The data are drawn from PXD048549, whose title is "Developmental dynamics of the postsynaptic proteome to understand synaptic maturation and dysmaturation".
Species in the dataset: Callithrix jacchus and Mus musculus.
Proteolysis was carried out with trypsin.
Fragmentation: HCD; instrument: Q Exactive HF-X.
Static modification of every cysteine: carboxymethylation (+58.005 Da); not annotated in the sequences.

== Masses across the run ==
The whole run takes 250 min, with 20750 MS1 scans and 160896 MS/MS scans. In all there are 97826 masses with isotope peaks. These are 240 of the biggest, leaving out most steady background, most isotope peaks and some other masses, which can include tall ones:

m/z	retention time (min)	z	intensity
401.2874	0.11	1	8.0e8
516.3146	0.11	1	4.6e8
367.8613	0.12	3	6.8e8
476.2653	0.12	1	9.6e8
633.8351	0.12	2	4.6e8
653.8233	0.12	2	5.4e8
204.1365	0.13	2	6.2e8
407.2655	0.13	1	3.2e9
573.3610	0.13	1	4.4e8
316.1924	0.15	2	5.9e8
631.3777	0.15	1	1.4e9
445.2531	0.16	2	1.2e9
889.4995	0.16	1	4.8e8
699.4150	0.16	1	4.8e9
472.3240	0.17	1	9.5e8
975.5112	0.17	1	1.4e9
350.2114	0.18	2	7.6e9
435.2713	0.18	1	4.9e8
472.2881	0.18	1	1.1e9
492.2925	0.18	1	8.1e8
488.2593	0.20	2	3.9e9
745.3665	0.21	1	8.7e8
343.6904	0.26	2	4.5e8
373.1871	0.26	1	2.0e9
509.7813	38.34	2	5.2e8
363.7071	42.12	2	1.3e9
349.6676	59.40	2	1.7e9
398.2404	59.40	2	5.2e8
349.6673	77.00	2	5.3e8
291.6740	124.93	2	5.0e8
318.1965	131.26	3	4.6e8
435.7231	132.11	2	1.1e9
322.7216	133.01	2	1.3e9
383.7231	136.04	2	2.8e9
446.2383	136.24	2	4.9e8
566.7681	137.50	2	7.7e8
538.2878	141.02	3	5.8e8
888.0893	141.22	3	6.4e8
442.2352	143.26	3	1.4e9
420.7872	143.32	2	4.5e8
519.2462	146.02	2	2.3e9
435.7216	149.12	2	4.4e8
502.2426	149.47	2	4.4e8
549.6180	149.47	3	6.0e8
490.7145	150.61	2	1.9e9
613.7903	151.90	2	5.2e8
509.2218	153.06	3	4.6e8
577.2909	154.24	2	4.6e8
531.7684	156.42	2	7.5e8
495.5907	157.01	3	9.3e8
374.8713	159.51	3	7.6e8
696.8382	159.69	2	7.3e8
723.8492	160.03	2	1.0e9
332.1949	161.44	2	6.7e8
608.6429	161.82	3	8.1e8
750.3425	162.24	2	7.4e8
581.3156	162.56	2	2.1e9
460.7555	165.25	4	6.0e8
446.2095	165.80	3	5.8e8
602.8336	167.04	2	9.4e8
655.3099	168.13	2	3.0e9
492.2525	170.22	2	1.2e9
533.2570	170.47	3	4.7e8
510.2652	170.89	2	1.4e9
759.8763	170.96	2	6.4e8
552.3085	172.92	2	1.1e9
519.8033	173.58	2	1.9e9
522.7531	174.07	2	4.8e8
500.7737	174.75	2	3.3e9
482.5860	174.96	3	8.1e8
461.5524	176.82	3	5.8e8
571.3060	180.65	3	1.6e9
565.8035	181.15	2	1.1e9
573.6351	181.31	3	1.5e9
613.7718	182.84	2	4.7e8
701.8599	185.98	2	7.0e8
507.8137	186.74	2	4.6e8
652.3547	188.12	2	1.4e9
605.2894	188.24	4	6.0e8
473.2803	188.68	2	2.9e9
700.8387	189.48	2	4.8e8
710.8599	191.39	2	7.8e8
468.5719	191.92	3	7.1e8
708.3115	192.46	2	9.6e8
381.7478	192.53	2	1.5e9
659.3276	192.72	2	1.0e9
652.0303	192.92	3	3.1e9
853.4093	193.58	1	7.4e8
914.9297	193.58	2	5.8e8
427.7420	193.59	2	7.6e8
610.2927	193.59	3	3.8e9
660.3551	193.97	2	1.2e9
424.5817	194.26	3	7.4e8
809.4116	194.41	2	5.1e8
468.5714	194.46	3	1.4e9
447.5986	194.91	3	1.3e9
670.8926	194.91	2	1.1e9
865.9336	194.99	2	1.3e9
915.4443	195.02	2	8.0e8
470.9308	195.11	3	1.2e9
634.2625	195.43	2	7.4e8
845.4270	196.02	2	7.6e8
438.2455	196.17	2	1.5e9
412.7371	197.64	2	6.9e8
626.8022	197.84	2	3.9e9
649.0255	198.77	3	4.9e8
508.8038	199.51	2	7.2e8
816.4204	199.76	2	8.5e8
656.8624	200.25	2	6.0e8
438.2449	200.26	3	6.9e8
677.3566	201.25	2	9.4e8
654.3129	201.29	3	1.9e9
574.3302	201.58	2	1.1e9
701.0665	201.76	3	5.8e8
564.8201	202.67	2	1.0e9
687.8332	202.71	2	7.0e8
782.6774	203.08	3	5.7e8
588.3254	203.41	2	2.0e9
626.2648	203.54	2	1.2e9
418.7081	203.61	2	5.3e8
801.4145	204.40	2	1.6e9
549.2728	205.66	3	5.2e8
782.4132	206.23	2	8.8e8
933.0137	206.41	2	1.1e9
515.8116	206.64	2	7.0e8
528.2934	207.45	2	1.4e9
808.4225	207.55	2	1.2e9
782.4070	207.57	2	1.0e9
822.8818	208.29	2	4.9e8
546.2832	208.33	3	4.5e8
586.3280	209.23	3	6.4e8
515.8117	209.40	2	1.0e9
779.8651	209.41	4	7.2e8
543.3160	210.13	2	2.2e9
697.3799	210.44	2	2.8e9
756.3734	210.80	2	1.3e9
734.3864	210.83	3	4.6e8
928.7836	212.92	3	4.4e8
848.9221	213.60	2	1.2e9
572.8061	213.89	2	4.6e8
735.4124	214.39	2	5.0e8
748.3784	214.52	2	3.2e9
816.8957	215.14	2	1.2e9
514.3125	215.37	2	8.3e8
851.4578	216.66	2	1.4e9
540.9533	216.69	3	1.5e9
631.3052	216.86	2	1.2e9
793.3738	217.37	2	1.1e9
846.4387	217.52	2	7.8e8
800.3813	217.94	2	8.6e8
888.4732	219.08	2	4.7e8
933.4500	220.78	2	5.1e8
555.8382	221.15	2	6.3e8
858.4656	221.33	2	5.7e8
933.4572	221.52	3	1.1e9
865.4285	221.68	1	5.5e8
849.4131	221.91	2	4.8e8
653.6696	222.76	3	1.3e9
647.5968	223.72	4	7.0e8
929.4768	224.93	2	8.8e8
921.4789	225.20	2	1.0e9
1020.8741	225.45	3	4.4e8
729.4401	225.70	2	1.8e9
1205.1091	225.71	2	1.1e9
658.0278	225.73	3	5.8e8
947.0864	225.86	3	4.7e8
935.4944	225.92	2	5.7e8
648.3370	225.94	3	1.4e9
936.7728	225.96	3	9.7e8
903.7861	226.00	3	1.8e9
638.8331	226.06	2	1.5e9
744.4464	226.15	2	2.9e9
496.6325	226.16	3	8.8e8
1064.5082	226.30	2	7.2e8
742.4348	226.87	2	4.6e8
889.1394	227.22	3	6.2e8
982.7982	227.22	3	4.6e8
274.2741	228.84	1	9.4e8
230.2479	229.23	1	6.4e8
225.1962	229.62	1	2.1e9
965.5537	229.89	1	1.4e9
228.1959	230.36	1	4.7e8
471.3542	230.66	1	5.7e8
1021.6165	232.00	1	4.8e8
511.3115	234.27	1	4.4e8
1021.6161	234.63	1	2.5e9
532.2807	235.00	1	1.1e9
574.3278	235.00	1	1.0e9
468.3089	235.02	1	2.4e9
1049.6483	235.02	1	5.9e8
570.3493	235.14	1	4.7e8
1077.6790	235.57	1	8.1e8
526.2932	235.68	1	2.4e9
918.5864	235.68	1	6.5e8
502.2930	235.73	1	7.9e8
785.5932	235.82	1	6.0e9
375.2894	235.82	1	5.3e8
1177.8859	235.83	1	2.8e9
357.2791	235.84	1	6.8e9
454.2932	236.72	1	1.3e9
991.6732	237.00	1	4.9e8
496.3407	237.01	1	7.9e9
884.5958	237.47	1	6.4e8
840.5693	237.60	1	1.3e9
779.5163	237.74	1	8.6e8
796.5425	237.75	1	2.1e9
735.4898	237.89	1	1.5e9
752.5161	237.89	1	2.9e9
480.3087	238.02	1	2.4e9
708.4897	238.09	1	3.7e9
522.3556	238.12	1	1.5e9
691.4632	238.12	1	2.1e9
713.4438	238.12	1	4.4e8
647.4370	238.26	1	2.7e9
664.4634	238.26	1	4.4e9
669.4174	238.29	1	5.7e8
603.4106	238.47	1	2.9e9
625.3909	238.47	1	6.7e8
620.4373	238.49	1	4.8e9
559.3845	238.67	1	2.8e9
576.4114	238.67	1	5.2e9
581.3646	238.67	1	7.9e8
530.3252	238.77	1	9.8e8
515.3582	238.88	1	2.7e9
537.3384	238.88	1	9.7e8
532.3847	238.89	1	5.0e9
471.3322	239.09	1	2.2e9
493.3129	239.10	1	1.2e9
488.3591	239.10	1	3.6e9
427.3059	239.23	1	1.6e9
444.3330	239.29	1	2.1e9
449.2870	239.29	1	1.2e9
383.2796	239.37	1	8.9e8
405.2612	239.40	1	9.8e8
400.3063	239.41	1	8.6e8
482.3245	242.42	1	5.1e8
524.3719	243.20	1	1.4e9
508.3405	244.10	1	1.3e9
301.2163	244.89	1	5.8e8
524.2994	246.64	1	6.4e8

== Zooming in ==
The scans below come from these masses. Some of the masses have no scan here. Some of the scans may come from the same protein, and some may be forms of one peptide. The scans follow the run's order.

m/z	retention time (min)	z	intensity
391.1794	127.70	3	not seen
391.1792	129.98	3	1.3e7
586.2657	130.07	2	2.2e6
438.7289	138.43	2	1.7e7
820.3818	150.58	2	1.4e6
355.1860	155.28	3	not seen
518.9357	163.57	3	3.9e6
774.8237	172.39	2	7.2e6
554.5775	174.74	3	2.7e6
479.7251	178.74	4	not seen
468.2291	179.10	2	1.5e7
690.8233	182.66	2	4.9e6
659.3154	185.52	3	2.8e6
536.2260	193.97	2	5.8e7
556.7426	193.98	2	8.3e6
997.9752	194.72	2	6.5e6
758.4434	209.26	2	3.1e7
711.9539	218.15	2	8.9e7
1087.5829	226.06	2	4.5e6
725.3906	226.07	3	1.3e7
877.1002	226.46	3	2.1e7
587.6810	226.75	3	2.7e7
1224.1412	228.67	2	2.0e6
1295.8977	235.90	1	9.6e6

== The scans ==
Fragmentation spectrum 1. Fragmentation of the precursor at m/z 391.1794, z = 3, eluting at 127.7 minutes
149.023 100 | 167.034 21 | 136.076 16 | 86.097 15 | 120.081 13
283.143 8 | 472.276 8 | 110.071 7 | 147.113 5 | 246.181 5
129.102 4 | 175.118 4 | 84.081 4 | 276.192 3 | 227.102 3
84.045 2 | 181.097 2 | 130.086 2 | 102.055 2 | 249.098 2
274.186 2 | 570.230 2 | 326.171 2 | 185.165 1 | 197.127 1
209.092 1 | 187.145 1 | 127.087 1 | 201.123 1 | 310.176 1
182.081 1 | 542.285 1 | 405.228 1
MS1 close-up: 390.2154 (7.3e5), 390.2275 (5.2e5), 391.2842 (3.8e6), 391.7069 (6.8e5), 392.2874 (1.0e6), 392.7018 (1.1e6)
Proposed peptides:
1) EPECIHVMR, 0.90
Peak annotations:
mz,ion
175.12,y1 +R
405.23,y3 +VM
542.29,y4 +H
227.10,b2 +EP
209.09,b2-H2O
102.06,a1
84.05,immonium E-H2O
86.10,immonium L/I
110.07,immonium H

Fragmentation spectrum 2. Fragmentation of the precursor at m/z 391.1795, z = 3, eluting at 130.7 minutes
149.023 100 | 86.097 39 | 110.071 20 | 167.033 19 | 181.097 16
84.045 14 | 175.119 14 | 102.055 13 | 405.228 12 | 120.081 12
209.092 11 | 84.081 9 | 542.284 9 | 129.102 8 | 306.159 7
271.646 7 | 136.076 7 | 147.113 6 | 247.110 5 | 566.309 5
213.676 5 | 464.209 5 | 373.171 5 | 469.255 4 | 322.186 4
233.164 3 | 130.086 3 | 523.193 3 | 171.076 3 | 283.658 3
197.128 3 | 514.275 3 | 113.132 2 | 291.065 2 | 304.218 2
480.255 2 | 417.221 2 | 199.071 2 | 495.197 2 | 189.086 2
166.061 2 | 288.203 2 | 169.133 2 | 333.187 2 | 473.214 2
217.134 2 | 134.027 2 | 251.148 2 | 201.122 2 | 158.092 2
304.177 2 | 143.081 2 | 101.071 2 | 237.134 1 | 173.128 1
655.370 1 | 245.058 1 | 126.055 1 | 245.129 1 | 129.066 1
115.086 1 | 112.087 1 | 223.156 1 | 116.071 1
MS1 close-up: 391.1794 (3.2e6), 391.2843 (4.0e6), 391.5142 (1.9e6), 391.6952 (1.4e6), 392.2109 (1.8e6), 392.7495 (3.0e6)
The same precursor as scan 1, but 3 min later. Shared peaks include scan 1's y1, y3 and y4.
Proposed peptides:
1) EPECIHVMR, 0.99
Peak annotations:
mz,ion
175.12,y1 +R
306.16,y2 +M
405.23,y3 +V
542.28,y4 +H
271.65,y4++
655.37,y5 +I
473.21,y7++ +EC
158.09,y1-NH3
464.21,y7-H2O++
209.09,b2-H2O
102.06,a1
84.05,immonium E-H2O
86.10,immonium L/I
110.07,immonium H
112.09,immonium R-NH3

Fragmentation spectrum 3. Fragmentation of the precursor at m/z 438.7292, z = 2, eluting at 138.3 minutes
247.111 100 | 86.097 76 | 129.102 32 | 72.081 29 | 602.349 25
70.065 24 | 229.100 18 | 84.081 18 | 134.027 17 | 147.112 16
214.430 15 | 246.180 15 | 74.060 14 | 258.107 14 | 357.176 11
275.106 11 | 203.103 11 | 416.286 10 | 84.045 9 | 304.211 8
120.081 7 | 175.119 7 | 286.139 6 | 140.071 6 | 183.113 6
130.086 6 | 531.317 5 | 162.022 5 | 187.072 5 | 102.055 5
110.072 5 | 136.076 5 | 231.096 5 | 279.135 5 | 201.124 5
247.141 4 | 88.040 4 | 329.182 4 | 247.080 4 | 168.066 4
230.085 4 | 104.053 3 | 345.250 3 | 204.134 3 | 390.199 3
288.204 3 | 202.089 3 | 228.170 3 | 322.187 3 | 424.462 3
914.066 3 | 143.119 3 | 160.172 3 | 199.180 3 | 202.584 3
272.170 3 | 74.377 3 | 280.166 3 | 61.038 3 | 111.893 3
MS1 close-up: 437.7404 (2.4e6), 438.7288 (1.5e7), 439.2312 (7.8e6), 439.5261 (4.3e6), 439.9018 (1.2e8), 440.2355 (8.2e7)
Proposed peptides:
1) CLADAVVK, 0.99
Peak annotations:
mz,ion
147.11,y1 +K
246.18,y2 +V
345.25,y3 +V
416.29,y4 +A
531.32,y5 +D
602.35,y6 +A
275.11,b2 +CL
129.10,y1-H2O
130.09,y1-NH3
228.17,y2-H2O
134.03,a1
247.11,a2
187.07,int. AD
258.11,int. ADA
286.14,int. DAV
357.18,int. ADAV
72.08,immonium V
84.08,immonium K-NH3
86.10,immonium L/I
88.04,immonium D

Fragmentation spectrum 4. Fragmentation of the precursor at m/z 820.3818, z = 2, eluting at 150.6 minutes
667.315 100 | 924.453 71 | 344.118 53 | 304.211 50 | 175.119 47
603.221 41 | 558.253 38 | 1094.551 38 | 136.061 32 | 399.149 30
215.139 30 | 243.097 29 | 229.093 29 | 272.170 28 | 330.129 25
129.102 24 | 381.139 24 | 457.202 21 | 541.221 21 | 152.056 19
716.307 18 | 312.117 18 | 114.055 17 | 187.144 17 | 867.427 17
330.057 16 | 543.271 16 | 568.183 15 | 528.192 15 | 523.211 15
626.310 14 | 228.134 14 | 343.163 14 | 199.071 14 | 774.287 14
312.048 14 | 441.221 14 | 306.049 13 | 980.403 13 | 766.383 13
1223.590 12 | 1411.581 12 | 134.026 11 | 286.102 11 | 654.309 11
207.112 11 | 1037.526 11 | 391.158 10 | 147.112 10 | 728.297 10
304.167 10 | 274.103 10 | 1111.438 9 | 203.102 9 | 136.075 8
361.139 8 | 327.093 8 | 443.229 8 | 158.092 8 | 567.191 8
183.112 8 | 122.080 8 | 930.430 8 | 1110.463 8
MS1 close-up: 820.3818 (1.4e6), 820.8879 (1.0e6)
Proposed peptides:
1) [Acetyl]-AESSEGLGTVPEHER, 0.99
Peak annotations:
mz,ion
175.12,y1 +R
441.22,y3 +HE
667.32,y5 +PE
766.38,y6 +V
867.43,y7 +T
924.45,y8 +G
1037.53,y9 +L
1094.55,y10 +G
1223.59,y11 +E
114.06,b1 +[Acetyl]-A
243.10,b2 +E
330.13,b3 +S
603.22,b6 +SEG
716.31,b7 +L
158.09,y1-NH3
312.12,b3-H2O
399.15,b4-H2O
528.19,b5-H2O
228.13,int. GLG
274.10,int. SEG

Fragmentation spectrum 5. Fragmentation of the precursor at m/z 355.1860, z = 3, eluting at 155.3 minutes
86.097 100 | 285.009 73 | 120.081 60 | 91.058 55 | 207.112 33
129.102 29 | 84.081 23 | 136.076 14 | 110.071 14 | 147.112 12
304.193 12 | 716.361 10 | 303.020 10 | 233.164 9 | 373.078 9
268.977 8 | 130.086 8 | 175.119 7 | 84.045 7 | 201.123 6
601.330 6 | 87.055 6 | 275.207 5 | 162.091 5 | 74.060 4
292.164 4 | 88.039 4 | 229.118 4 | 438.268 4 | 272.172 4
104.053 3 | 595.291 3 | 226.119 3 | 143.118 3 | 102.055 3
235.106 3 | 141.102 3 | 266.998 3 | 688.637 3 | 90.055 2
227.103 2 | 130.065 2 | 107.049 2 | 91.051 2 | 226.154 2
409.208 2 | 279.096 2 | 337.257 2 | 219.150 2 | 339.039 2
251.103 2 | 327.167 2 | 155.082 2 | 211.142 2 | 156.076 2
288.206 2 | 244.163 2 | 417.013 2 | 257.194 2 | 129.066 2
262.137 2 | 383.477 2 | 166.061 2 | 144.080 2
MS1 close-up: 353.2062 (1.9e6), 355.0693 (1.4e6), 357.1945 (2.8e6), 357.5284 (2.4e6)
Proposed peptides:
1) SFIDYYKK, 0.85
2) none of these, 0.15
Peak annotations:
mz,ion
147.11,y1 +K
74.06,y1++
275.21,y2 +K
438.27,y3 +Y
601.33,y4 +Y
716.36,y5 +D
235.11,b2 +SF
129.10,y1-H2O
130.09,y1-NH3
207.11,a2
201.12,int. ID-CO
229.12,int. ID
251.10,int. DY-CO
279.10,int. DY
292.16,int. YK
84.08,immonium K-NH3
86.10,immonium L/I
88.04,immonium D
120.08,immonium F
136.08,immonium Y

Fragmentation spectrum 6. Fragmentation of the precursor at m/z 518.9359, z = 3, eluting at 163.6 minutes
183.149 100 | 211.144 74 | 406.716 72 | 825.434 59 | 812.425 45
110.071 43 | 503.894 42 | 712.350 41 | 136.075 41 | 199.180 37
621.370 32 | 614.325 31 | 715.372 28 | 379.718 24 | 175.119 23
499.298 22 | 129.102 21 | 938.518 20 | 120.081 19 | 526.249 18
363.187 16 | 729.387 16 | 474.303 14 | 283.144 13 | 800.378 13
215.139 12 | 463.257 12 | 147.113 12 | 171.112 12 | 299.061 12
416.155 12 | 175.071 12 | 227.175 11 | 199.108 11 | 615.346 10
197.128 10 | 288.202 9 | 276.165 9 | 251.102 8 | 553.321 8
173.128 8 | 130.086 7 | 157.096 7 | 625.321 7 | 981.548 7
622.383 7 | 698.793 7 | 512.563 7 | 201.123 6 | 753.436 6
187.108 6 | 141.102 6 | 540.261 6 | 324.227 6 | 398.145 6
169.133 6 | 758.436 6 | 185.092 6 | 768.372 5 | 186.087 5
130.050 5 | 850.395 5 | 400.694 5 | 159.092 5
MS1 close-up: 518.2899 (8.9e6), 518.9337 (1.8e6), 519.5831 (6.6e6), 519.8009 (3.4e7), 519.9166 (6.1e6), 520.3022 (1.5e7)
Proposed peptides:
1) DSGGGTVDLTVHQIR, 0.60
2) none of these, 0.40
Peak annotations:
mz,ion
175.12,y1 +R
288.20,y2 +I
553.32,y4 +HQ
753.44,y6 +TV
981.55,y8 +DL
175.07,a2
110.07,immonium H

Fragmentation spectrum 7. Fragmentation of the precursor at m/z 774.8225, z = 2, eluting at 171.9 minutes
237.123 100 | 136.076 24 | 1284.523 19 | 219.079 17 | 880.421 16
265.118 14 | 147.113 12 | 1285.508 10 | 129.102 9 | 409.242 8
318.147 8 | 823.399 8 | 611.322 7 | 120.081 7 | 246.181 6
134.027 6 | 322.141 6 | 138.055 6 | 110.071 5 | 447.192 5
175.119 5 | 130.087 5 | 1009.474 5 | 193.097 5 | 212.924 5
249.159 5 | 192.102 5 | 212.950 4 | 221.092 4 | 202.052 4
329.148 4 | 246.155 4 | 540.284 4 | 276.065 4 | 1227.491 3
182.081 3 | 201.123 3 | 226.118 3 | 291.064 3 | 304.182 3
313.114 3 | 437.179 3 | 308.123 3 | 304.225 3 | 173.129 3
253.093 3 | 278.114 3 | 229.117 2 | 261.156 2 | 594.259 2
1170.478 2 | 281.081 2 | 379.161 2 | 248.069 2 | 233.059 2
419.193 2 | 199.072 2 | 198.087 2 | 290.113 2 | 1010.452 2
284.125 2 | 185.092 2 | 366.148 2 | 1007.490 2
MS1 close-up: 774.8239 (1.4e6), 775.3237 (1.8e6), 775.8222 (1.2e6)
Proposed peptides:
1) TYGGCEGPDAMYVK, 0.99
Peak annotations:
mz,ion
147.11,y1 +K
246.18,y2 +V
409.24,y3 +Y
540.28,y4 +M
611.32,y5 +A
823.40,y7 +PD
880.42,y8 +G
1170.48,y10 +CE
1227.49,y11 +G
1284.52,y12 +G
265.12,b2 +TY
322.14,b3 +G
379.16,b4 +G
129.10,y1-H2O
130.09,y1-NH3
237.12,a2
193.10,int. YG-CO
221.09,int. YG
276.07,int. GGC
278.11,int. YGG
284.13,int. EGP
291.06,int. CE
366.15,int. AMY
136.08,immonium Y

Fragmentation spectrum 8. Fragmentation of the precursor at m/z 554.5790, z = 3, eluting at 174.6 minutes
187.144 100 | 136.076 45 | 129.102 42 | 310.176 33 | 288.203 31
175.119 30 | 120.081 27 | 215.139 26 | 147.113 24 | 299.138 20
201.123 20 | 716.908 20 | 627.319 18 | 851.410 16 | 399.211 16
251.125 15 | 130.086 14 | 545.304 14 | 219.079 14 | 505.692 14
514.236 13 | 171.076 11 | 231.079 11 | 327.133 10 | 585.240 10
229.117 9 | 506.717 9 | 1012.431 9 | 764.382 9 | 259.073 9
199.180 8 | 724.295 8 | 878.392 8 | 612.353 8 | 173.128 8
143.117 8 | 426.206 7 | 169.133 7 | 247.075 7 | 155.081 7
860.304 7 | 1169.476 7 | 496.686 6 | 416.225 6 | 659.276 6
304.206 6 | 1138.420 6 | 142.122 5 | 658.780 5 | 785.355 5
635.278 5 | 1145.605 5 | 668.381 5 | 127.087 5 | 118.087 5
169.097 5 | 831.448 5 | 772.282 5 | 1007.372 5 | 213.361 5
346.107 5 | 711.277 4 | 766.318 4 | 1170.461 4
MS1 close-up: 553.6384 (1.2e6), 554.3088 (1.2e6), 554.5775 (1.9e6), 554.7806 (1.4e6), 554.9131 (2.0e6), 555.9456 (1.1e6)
Proposed peptides:
1) TIMFGPDKCGEDYK, 0.90
Peak annotations:
mz,ion
147.11,y1 +K
310.18,y2 +Y
772.28,y6
1169.48,y10
585.24,y10++
658.78,y11++ +F
724.30,y12++ +M
215.14,b2 +TI
129.10,y1-H2O
130.09,y1-NH3
187.14,a2
120.08,immonium F
136.08,immonium Y
659.28,y11++ isotope

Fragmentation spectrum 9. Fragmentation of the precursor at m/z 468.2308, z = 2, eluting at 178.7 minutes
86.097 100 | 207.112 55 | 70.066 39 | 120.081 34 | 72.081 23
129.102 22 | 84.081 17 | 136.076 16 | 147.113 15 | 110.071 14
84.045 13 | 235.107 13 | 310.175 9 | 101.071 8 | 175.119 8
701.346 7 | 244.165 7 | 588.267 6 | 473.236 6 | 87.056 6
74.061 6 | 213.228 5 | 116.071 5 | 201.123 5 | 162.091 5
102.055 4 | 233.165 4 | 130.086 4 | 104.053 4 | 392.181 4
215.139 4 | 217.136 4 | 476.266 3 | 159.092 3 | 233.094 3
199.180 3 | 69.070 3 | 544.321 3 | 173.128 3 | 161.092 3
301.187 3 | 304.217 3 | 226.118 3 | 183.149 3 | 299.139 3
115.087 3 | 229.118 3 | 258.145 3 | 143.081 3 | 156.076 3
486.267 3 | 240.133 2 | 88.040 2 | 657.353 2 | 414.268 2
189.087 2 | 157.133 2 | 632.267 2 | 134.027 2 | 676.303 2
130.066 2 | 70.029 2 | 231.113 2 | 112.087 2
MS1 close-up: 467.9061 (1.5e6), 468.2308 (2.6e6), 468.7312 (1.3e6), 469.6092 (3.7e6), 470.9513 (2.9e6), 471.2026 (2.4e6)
Relative to scan 5, this peptide measures about 128.09 Da lighter. The peaks in common include scan 5's b2 and y1. Moved by the same mass: that scan's y3 to 310.18 (y2 here), y4 to 473.24 (y3 here), y5 to 588.27 (y4 here).
Proposed peptides:
1) SFIDYYK, 0.85
2) none of these, 0.15
Peak annotations:
mz,ion
147.11,y1 +K
310.18,y2 +Y
473.24,y3 +Y
588.27,y4 +D
701.35,y5 +I
235.11,b2 +SF
129.10,y1-H2O
130.09,y1-NH3
207.11,a2
201.12,int. ID-CO
229.12,int. ID
392.18,int. IDY
84.08,immonium K-NH3
86.10,immonium L/I
88.04,immonium D
120.08,immonium F
136.08,immonium Y

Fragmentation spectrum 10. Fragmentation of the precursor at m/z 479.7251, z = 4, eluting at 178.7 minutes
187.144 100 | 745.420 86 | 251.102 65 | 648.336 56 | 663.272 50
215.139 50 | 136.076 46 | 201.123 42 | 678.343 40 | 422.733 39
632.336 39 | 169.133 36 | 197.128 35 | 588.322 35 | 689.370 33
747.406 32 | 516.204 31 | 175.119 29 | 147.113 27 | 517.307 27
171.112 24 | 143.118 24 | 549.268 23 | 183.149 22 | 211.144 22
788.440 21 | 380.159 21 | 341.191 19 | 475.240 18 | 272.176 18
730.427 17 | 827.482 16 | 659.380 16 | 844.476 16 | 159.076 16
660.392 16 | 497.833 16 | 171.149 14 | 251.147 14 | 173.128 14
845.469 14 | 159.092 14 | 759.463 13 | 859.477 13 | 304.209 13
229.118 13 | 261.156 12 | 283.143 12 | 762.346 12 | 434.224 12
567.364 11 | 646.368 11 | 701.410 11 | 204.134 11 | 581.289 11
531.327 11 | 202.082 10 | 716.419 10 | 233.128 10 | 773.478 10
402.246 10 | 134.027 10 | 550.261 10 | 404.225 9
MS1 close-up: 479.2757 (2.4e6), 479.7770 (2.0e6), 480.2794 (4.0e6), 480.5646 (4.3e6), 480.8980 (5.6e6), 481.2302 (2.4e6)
Proposed peptides:
1) SNCQHDFQAPYLLHGK, 0.80
2) none of these, 0.20
Peak annotations:
mz,ion
147.11,y1 +K
204.13,y2 +G
341.19,y3 +H
567.36,y5 +LL
730.43,y6 +Y
827.48,y7 +P
202.08,b2 +SN
136.08,immonium Y

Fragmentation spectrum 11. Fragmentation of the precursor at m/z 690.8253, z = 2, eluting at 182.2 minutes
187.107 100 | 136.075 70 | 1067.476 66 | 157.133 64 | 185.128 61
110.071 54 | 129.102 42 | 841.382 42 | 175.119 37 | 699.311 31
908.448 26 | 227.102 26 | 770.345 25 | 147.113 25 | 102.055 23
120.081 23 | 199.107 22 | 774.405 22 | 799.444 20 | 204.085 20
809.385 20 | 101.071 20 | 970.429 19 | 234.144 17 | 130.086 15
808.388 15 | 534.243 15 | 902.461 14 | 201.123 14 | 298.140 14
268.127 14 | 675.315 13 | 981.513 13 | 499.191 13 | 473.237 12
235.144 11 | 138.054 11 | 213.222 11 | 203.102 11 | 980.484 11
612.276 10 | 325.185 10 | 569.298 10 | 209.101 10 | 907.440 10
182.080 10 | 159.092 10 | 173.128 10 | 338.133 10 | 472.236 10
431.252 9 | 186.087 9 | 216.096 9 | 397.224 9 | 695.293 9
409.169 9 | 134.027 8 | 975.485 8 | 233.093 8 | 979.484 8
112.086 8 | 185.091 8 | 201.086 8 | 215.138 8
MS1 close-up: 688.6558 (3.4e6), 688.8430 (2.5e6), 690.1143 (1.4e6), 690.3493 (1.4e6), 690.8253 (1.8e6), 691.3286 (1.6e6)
Proposed peptides:
1) ALEPEAASIYCR, 0.99
Peak annotations:
mz,ion
175.12,y1 +R
499.19,y3 +YC
612.28,y4 +I
699.31,y5 +S
770.35,y6 +A
841.38,y7 +A
970.43,y8 +E
1067.48,y9 +P
534.24,y9++
185.13,b2 +AL
157.13,a2
298.14,int. PEA
102.06,immonium E
112.09,immonium R-NH3
136.08,immonium Y

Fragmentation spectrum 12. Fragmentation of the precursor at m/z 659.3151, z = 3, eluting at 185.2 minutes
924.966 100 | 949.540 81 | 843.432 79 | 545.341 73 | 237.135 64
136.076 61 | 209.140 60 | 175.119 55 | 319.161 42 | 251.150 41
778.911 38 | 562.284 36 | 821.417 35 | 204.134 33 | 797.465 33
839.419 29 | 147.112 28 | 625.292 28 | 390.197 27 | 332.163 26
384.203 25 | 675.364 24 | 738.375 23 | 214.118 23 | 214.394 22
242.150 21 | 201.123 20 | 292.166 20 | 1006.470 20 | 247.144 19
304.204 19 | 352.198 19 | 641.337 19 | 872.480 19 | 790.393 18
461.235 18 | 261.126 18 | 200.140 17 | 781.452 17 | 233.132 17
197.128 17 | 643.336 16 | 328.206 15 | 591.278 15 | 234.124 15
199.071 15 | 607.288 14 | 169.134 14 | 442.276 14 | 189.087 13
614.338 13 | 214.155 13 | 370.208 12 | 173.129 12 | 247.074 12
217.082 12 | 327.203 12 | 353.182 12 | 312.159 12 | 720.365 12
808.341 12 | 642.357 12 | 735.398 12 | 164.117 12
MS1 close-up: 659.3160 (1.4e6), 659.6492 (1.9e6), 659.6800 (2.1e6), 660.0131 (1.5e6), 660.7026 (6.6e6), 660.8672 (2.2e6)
Proposed peptides:
1) LHTTGDLTMDTDLTAAN[Deamidated]GK, 0.99
Peak annotations:
mz,ion
147.11,y1 +K
204.13,y2 +G
319.16,y3 +N[Deamidated]
390.20,y4 +A
461.24,y5 +A
562.28,y6 +T
675.36,y7 +L
790.39,y8 +D
1006.47,y10 +DT
251.15,b2 +LH
352.20,b3 +T
625.29,b6 +TGD
738.38,b7 +L
839.42,b8 +T
607.29,b6-H2O
720.37,b7-H2O
821.42,b8-H2O

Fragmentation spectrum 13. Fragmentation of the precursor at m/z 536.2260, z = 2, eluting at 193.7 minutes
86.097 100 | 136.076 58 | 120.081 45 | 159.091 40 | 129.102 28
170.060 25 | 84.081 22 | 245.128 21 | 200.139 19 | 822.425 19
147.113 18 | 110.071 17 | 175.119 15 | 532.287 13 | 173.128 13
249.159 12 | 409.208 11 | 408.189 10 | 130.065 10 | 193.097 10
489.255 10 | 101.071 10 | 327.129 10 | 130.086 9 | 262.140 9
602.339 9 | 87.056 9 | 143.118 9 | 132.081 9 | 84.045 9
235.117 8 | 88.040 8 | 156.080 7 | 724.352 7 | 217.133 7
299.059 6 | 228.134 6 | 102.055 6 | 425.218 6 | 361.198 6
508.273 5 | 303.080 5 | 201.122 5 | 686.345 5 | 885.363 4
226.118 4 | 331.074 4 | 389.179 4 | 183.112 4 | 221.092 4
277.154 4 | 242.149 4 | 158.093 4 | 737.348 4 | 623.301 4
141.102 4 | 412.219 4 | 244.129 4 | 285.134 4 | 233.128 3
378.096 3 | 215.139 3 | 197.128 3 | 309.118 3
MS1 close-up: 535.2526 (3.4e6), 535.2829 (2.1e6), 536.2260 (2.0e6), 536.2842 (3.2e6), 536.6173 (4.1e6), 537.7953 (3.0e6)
Proposed peptides:
1) WCTDVFDK, 0.99
Peak annotations:
mz,ion
147.11,y1 +K
262.14,y2 +D
409.21,y3 +F
508.27,y4 +V
623.30,y5 +D
724.35,y6 +T
885.36,y7 +C
129.10,y1-H2O
130.09,y1-NH3
244.13,y2-H2O
378.10,int. CTD
84.08,immonium K-NH3
88.04,immonium D
120.08,immonium F
159.09,immonium W

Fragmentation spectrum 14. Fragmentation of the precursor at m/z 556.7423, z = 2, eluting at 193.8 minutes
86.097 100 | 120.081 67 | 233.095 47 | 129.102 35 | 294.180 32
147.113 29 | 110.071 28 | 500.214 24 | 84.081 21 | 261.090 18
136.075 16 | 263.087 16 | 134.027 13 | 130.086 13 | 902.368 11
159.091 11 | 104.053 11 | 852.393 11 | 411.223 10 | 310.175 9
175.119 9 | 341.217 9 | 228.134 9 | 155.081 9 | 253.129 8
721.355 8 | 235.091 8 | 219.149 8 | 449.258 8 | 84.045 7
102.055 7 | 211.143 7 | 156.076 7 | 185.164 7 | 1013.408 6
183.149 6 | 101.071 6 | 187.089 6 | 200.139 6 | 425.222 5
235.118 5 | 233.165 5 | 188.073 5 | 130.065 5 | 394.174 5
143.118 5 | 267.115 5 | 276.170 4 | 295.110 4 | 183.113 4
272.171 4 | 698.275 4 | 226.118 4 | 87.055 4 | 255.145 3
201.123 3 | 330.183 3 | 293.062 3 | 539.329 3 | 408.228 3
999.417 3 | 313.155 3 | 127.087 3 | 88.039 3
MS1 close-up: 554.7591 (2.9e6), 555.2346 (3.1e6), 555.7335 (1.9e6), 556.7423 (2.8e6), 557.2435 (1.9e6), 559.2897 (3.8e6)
Proposed peptides:
1) VCMYFTYK, 0.99
Peak annotations:
mz,ion
147.11,y1 +K
310.18,y2 +Y
411.22,y3 +T
721.36,y5 +YF
852.39,y6 +M
1013.41,y7 +C
261.09,b2 +VC
129.10,y1-H2O
130.09,y1-NH3
233.10,a2
84.08,immonium K-NH3
104.05,immonium M
120.08,immonium F
136.08,immonium Y

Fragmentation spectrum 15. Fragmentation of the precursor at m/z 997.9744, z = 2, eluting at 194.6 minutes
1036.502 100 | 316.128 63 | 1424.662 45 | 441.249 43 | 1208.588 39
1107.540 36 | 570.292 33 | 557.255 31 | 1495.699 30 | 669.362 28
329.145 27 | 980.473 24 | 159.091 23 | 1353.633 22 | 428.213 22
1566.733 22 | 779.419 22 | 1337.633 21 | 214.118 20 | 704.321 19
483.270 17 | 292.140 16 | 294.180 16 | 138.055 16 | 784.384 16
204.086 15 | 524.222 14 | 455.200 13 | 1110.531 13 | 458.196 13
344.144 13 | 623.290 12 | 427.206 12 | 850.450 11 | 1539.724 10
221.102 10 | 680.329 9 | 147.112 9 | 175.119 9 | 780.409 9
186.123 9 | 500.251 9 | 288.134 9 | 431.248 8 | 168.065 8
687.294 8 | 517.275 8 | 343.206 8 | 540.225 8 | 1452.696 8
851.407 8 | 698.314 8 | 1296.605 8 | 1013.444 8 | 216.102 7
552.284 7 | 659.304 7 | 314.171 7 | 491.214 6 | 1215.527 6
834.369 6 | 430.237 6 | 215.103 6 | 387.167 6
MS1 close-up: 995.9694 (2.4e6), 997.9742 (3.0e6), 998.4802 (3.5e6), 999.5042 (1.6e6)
Proposed peptides:
1) WEIAASETAPTSAYSSPAR, 0.99
Peak annotations:
mz,ion
175.12,y1 +R
343.21,y3 +PA
430.24,y4 +S
517.28,y5 +S
680.33,y6 +Y
1036.50,y10
1107.54,y11 +A
1208.59,y12 +T
1337.63,y13 +E
1424.66,y14 +S
1495.70,y15 +A
1566.73,y16 +A
316.13,b2 +WE
500.25,b4 +IA
704.32,y14-NH3++
288.13,a2
314.17,int. EIA
159.09,immonium W

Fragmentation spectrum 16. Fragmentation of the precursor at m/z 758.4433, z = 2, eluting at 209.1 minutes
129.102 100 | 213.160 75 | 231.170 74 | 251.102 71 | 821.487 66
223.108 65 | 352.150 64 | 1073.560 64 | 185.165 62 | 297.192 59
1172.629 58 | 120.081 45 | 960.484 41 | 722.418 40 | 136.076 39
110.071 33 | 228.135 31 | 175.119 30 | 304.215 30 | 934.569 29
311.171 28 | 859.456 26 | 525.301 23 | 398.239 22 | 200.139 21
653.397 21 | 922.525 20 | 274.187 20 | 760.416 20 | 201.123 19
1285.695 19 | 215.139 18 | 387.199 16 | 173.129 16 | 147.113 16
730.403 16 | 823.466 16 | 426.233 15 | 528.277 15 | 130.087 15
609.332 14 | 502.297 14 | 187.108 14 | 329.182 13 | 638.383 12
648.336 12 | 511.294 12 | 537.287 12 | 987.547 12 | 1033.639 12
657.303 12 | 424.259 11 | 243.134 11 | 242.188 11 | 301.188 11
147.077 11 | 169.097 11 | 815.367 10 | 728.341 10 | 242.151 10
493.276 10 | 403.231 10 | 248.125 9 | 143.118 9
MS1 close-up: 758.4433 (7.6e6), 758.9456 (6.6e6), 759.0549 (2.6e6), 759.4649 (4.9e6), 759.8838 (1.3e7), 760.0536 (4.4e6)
Proposed peptides:
1) SYTPAKPSQLVIVI, 0.99
Peak annotations:
mz,ion
231.17,y2 +VI
251.10,b2 +SY
352.15,b3 +T
648.34,b6 +PAK
960.48,b9 +PSQ
1073.56,b10 +L
537.29,b10++
1172.63,b11 +V
213.16,y2-H2O
528.28,b10-H2O++
223.11,a2
297.19,int. PAK
311.17,int. SQL-H2O
329.18,int. SQL
398.24,int. TPAK
426.23,int. PSQL
525.30,int. PSQLV
609.33,int. PAKPSQ
638.38,int. PSQLVI
136.08,immonium Y

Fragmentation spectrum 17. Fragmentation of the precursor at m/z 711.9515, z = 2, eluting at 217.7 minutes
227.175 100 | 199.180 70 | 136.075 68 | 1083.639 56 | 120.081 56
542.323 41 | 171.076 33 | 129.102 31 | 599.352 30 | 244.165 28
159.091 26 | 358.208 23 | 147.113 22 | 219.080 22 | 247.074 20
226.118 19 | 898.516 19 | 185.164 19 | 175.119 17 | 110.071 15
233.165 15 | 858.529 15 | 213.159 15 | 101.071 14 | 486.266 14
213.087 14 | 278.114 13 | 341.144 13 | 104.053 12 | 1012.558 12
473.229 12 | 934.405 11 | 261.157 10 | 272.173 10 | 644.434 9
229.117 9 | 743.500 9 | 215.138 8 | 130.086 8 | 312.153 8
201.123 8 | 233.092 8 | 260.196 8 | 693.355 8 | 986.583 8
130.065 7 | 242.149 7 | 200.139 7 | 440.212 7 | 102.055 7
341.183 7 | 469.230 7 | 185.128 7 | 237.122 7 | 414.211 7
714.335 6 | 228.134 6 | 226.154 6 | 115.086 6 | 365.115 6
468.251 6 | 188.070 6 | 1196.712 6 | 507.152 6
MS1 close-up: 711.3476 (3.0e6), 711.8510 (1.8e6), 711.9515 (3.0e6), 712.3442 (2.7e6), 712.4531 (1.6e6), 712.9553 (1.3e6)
Proposed peptides:
1) IIIPQDVGLTILK, 0.99
Peak annotations:
mz,ion
147.11,y1 +K
260.20,y2 +L
644.43,y6
743.50,y7 +V
858.53,y8 +D
986.58,y9 +Q
1083.64,y10 +P
542.32,y10++
1196.71,y11 +I
227.18,b2 +II
129.10,y1-H2O
130.09,y1-NH3
199.18,a2
341.14,int. PQD
440.21,int. PQDV
101.07,immonium Q

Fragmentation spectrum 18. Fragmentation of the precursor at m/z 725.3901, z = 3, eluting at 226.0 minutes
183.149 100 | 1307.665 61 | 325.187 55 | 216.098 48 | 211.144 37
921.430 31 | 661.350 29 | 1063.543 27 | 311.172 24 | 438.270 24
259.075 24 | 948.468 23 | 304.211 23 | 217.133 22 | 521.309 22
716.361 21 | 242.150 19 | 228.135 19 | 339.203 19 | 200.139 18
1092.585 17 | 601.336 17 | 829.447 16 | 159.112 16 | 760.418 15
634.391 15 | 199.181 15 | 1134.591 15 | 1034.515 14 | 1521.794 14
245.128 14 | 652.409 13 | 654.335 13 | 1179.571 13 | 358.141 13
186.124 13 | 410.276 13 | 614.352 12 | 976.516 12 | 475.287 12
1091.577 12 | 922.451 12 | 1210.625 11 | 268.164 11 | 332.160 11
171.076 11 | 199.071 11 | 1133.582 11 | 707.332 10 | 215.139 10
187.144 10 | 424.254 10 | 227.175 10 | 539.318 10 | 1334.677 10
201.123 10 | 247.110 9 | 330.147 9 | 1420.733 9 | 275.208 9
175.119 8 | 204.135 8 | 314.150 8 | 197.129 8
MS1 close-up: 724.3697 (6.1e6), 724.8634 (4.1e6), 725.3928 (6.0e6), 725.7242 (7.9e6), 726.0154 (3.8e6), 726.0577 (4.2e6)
Compared with scan 5, the neutral mass is about 1110.61 Da heavier. Recurring here: that scan's y2, y3, y4 and y5.
Proposed peptides:
1) TNPLNITLPFSFIDYYKK, 0.99
Peak annotations:
mz,ion
275.21,y2 +KK
438.27,y3 +Y
601.34,y4 +Y
716.36,y5 +D
829.45,y6 +I
976.52,y7 +F
1063.54,y8 +S
1210.63,y9 +F
1307.67,y10 +P
654.34,y10++
1420.73,y11 +L
1521.79,y12 +T
216.10,b2 +TN
199.07,b2-NH3
314.15,int. PFS-H2O
325.19,int. NPL
332.16,int. PFS
539.32,int. PLNIT
Probable second peptide in the scan: STSQGFCFNILCVGETGIGK, 3+, precursor 726.34. Ions: y2 204.14, y5 475.29, y7 661.35, y8 760.42, y9 921.43, y10 1034.52

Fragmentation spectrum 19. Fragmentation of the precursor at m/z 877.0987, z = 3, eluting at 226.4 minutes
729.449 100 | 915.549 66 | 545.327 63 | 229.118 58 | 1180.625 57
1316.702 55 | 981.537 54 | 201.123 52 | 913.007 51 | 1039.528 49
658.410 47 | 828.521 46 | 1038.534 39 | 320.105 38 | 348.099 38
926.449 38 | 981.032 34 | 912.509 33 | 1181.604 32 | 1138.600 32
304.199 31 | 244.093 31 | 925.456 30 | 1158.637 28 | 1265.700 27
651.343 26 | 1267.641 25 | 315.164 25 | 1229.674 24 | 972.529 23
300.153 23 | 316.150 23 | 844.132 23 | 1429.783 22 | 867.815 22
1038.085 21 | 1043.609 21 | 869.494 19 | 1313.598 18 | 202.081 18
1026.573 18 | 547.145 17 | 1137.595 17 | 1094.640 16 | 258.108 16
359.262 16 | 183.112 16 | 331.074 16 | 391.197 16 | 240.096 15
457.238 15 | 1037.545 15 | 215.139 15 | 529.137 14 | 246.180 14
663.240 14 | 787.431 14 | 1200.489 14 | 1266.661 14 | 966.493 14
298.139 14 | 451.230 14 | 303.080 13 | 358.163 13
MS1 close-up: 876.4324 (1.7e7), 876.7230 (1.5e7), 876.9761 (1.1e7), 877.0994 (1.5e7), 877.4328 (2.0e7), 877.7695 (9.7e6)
Proposed peptides:
1) WCTDVFDKFISADQSVALGELVK, 0.99
Peak annotations:
mz,ion
246.18,y2 +VK
359.26,y3 +L
545.33,y5 +GE
658.41,y6 +L
729.45,y7 +A
828.52,y8 +V
915.55,y9 +S
1043.61,y10 +Q
1158.64,y11 +D
1229.67,y12 +A
1316.70,y13 +S
1429.78,y14 +I
348.10,b2 +WC
663.24,b5 +TDV
1200.49,b9
1313.60,b10 +I
1026.57,y10-NH3
320.11,a2
298.14,int. TDV-H2O
300.15,int. LGE
315.16,int. QSV
316.15,int. TDV
391.20,int. FDK

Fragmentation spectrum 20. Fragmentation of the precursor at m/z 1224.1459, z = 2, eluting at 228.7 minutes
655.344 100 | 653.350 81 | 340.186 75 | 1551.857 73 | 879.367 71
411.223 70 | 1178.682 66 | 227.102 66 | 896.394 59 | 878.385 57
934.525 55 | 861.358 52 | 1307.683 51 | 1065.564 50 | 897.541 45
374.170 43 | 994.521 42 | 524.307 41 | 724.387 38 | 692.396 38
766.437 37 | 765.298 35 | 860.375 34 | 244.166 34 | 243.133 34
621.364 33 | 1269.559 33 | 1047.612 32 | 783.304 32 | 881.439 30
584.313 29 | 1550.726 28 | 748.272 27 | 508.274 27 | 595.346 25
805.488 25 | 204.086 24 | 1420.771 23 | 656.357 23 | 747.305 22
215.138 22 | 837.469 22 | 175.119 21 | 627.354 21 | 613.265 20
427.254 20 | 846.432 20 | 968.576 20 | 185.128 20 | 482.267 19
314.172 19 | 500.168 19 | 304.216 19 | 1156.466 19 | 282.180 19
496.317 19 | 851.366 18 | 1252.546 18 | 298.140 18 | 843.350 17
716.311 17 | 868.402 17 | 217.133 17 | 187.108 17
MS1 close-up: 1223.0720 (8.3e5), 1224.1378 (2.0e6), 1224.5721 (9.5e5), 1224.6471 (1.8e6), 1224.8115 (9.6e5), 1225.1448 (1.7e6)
Proposed peptides:
1) YTNSSTEIPEFPIAPEIALELL, 0.60
2) none of these, 0.40
Peak annotations:
mz,ion
897.54,y8
968.58,y9 +A
1178.68,y11 +PI
1551.86,y14 +PEF
783.30,b7
896.39,b8 +I
1269.56,b11 +PEF
1550.73,b14 +PIA
765.30,b7-H2O
878.39,b8-H2O
879.37,b8-NH3
1252.55,b11-NH3
868.40,a8
282.18,int. PIA
298.14,int. APE
314.17,int. EIA
340.19,int. EIP
374.17,int. PEF
411.22,int. IAPE
427.25,int. EIAL
508.27,int. PIAPE
524.31,int. PEIAL
653.35,int. PEIALE
655.34,int. PEFPIA

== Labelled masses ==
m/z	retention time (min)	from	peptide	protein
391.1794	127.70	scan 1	EPECIHVMR	HSPA12A
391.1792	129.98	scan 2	EPECIHVMR	HSPA12A
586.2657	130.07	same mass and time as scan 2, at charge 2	EPECIHVMR	HSPA12A
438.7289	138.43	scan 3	CLADAVVK	MICOS10
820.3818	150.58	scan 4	[Acetyl]-AESSEGLGTVPEHER	EXOC6
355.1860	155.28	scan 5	SFIDYYKK	HSPA12A
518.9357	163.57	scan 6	DSGGGTVDLTVHQIR (uncertain)	HSPA12A, if the peptide is right
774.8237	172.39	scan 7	TYGGCEGPDAMYVK	Eloc
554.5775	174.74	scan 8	TIMFGPDKCGEDYK	CANX (or a close relative)
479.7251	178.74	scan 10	SNCQHDFQAPYLLHGK (uncertain)	MICOS10, if the peptide is right
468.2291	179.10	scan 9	SFIDYYK	HSPA12A
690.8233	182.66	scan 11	ALEPEAASIYCR	HSPA12A
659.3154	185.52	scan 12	LHTTGDLTMDTDLTAAN[Deamidated]GK	HSPA12A
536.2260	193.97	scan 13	WCTDVFDK	HSPA12A
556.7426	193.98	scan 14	VCMYFTYK	Eloc
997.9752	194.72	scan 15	WEIAASETAPTSAYSSPAR	HSPA12A
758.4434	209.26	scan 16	SYTPAKPSQLVIVI	HSPA12A
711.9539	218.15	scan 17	IIIPQDVGLTILK	HSPA12A
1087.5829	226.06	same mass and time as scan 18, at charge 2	TNPLNITLPFSFIDYYKK	HSPA12A
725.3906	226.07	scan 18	TNPLNITLPFSFIDYYKK	HSPA12A
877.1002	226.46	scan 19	WCTDVFDKFISADQSVALGELVK	HSPA12A
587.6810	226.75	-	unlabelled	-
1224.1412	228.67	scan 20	YTNSSTEIPEFPIAPEIALELL (uncertain)	Eloc, if the peptide is right
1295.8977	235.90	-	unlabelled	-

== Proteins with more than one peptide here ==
- Scans 1, 2, 5, 9, 11, 12, 13, 15, 16, 17, 18 and 19: 11 peptides of Heat shock 70 kDa protein 12A (HSPA12A, A0A2R8NFT6). These scans cover residues 25-43, 94-102, 160-178, 253-264, 415-432, 521-533, 580-602 and 604-617 of its 692 residues. Scan 6 may belong here too.
- Scans 7 and 14: 2 peptides of Elongin-C (Eloc, P83940, Mus musculus). These scans cover residues 7-20 and 73-80 of its 112 residues. Scan 20 may belong here too.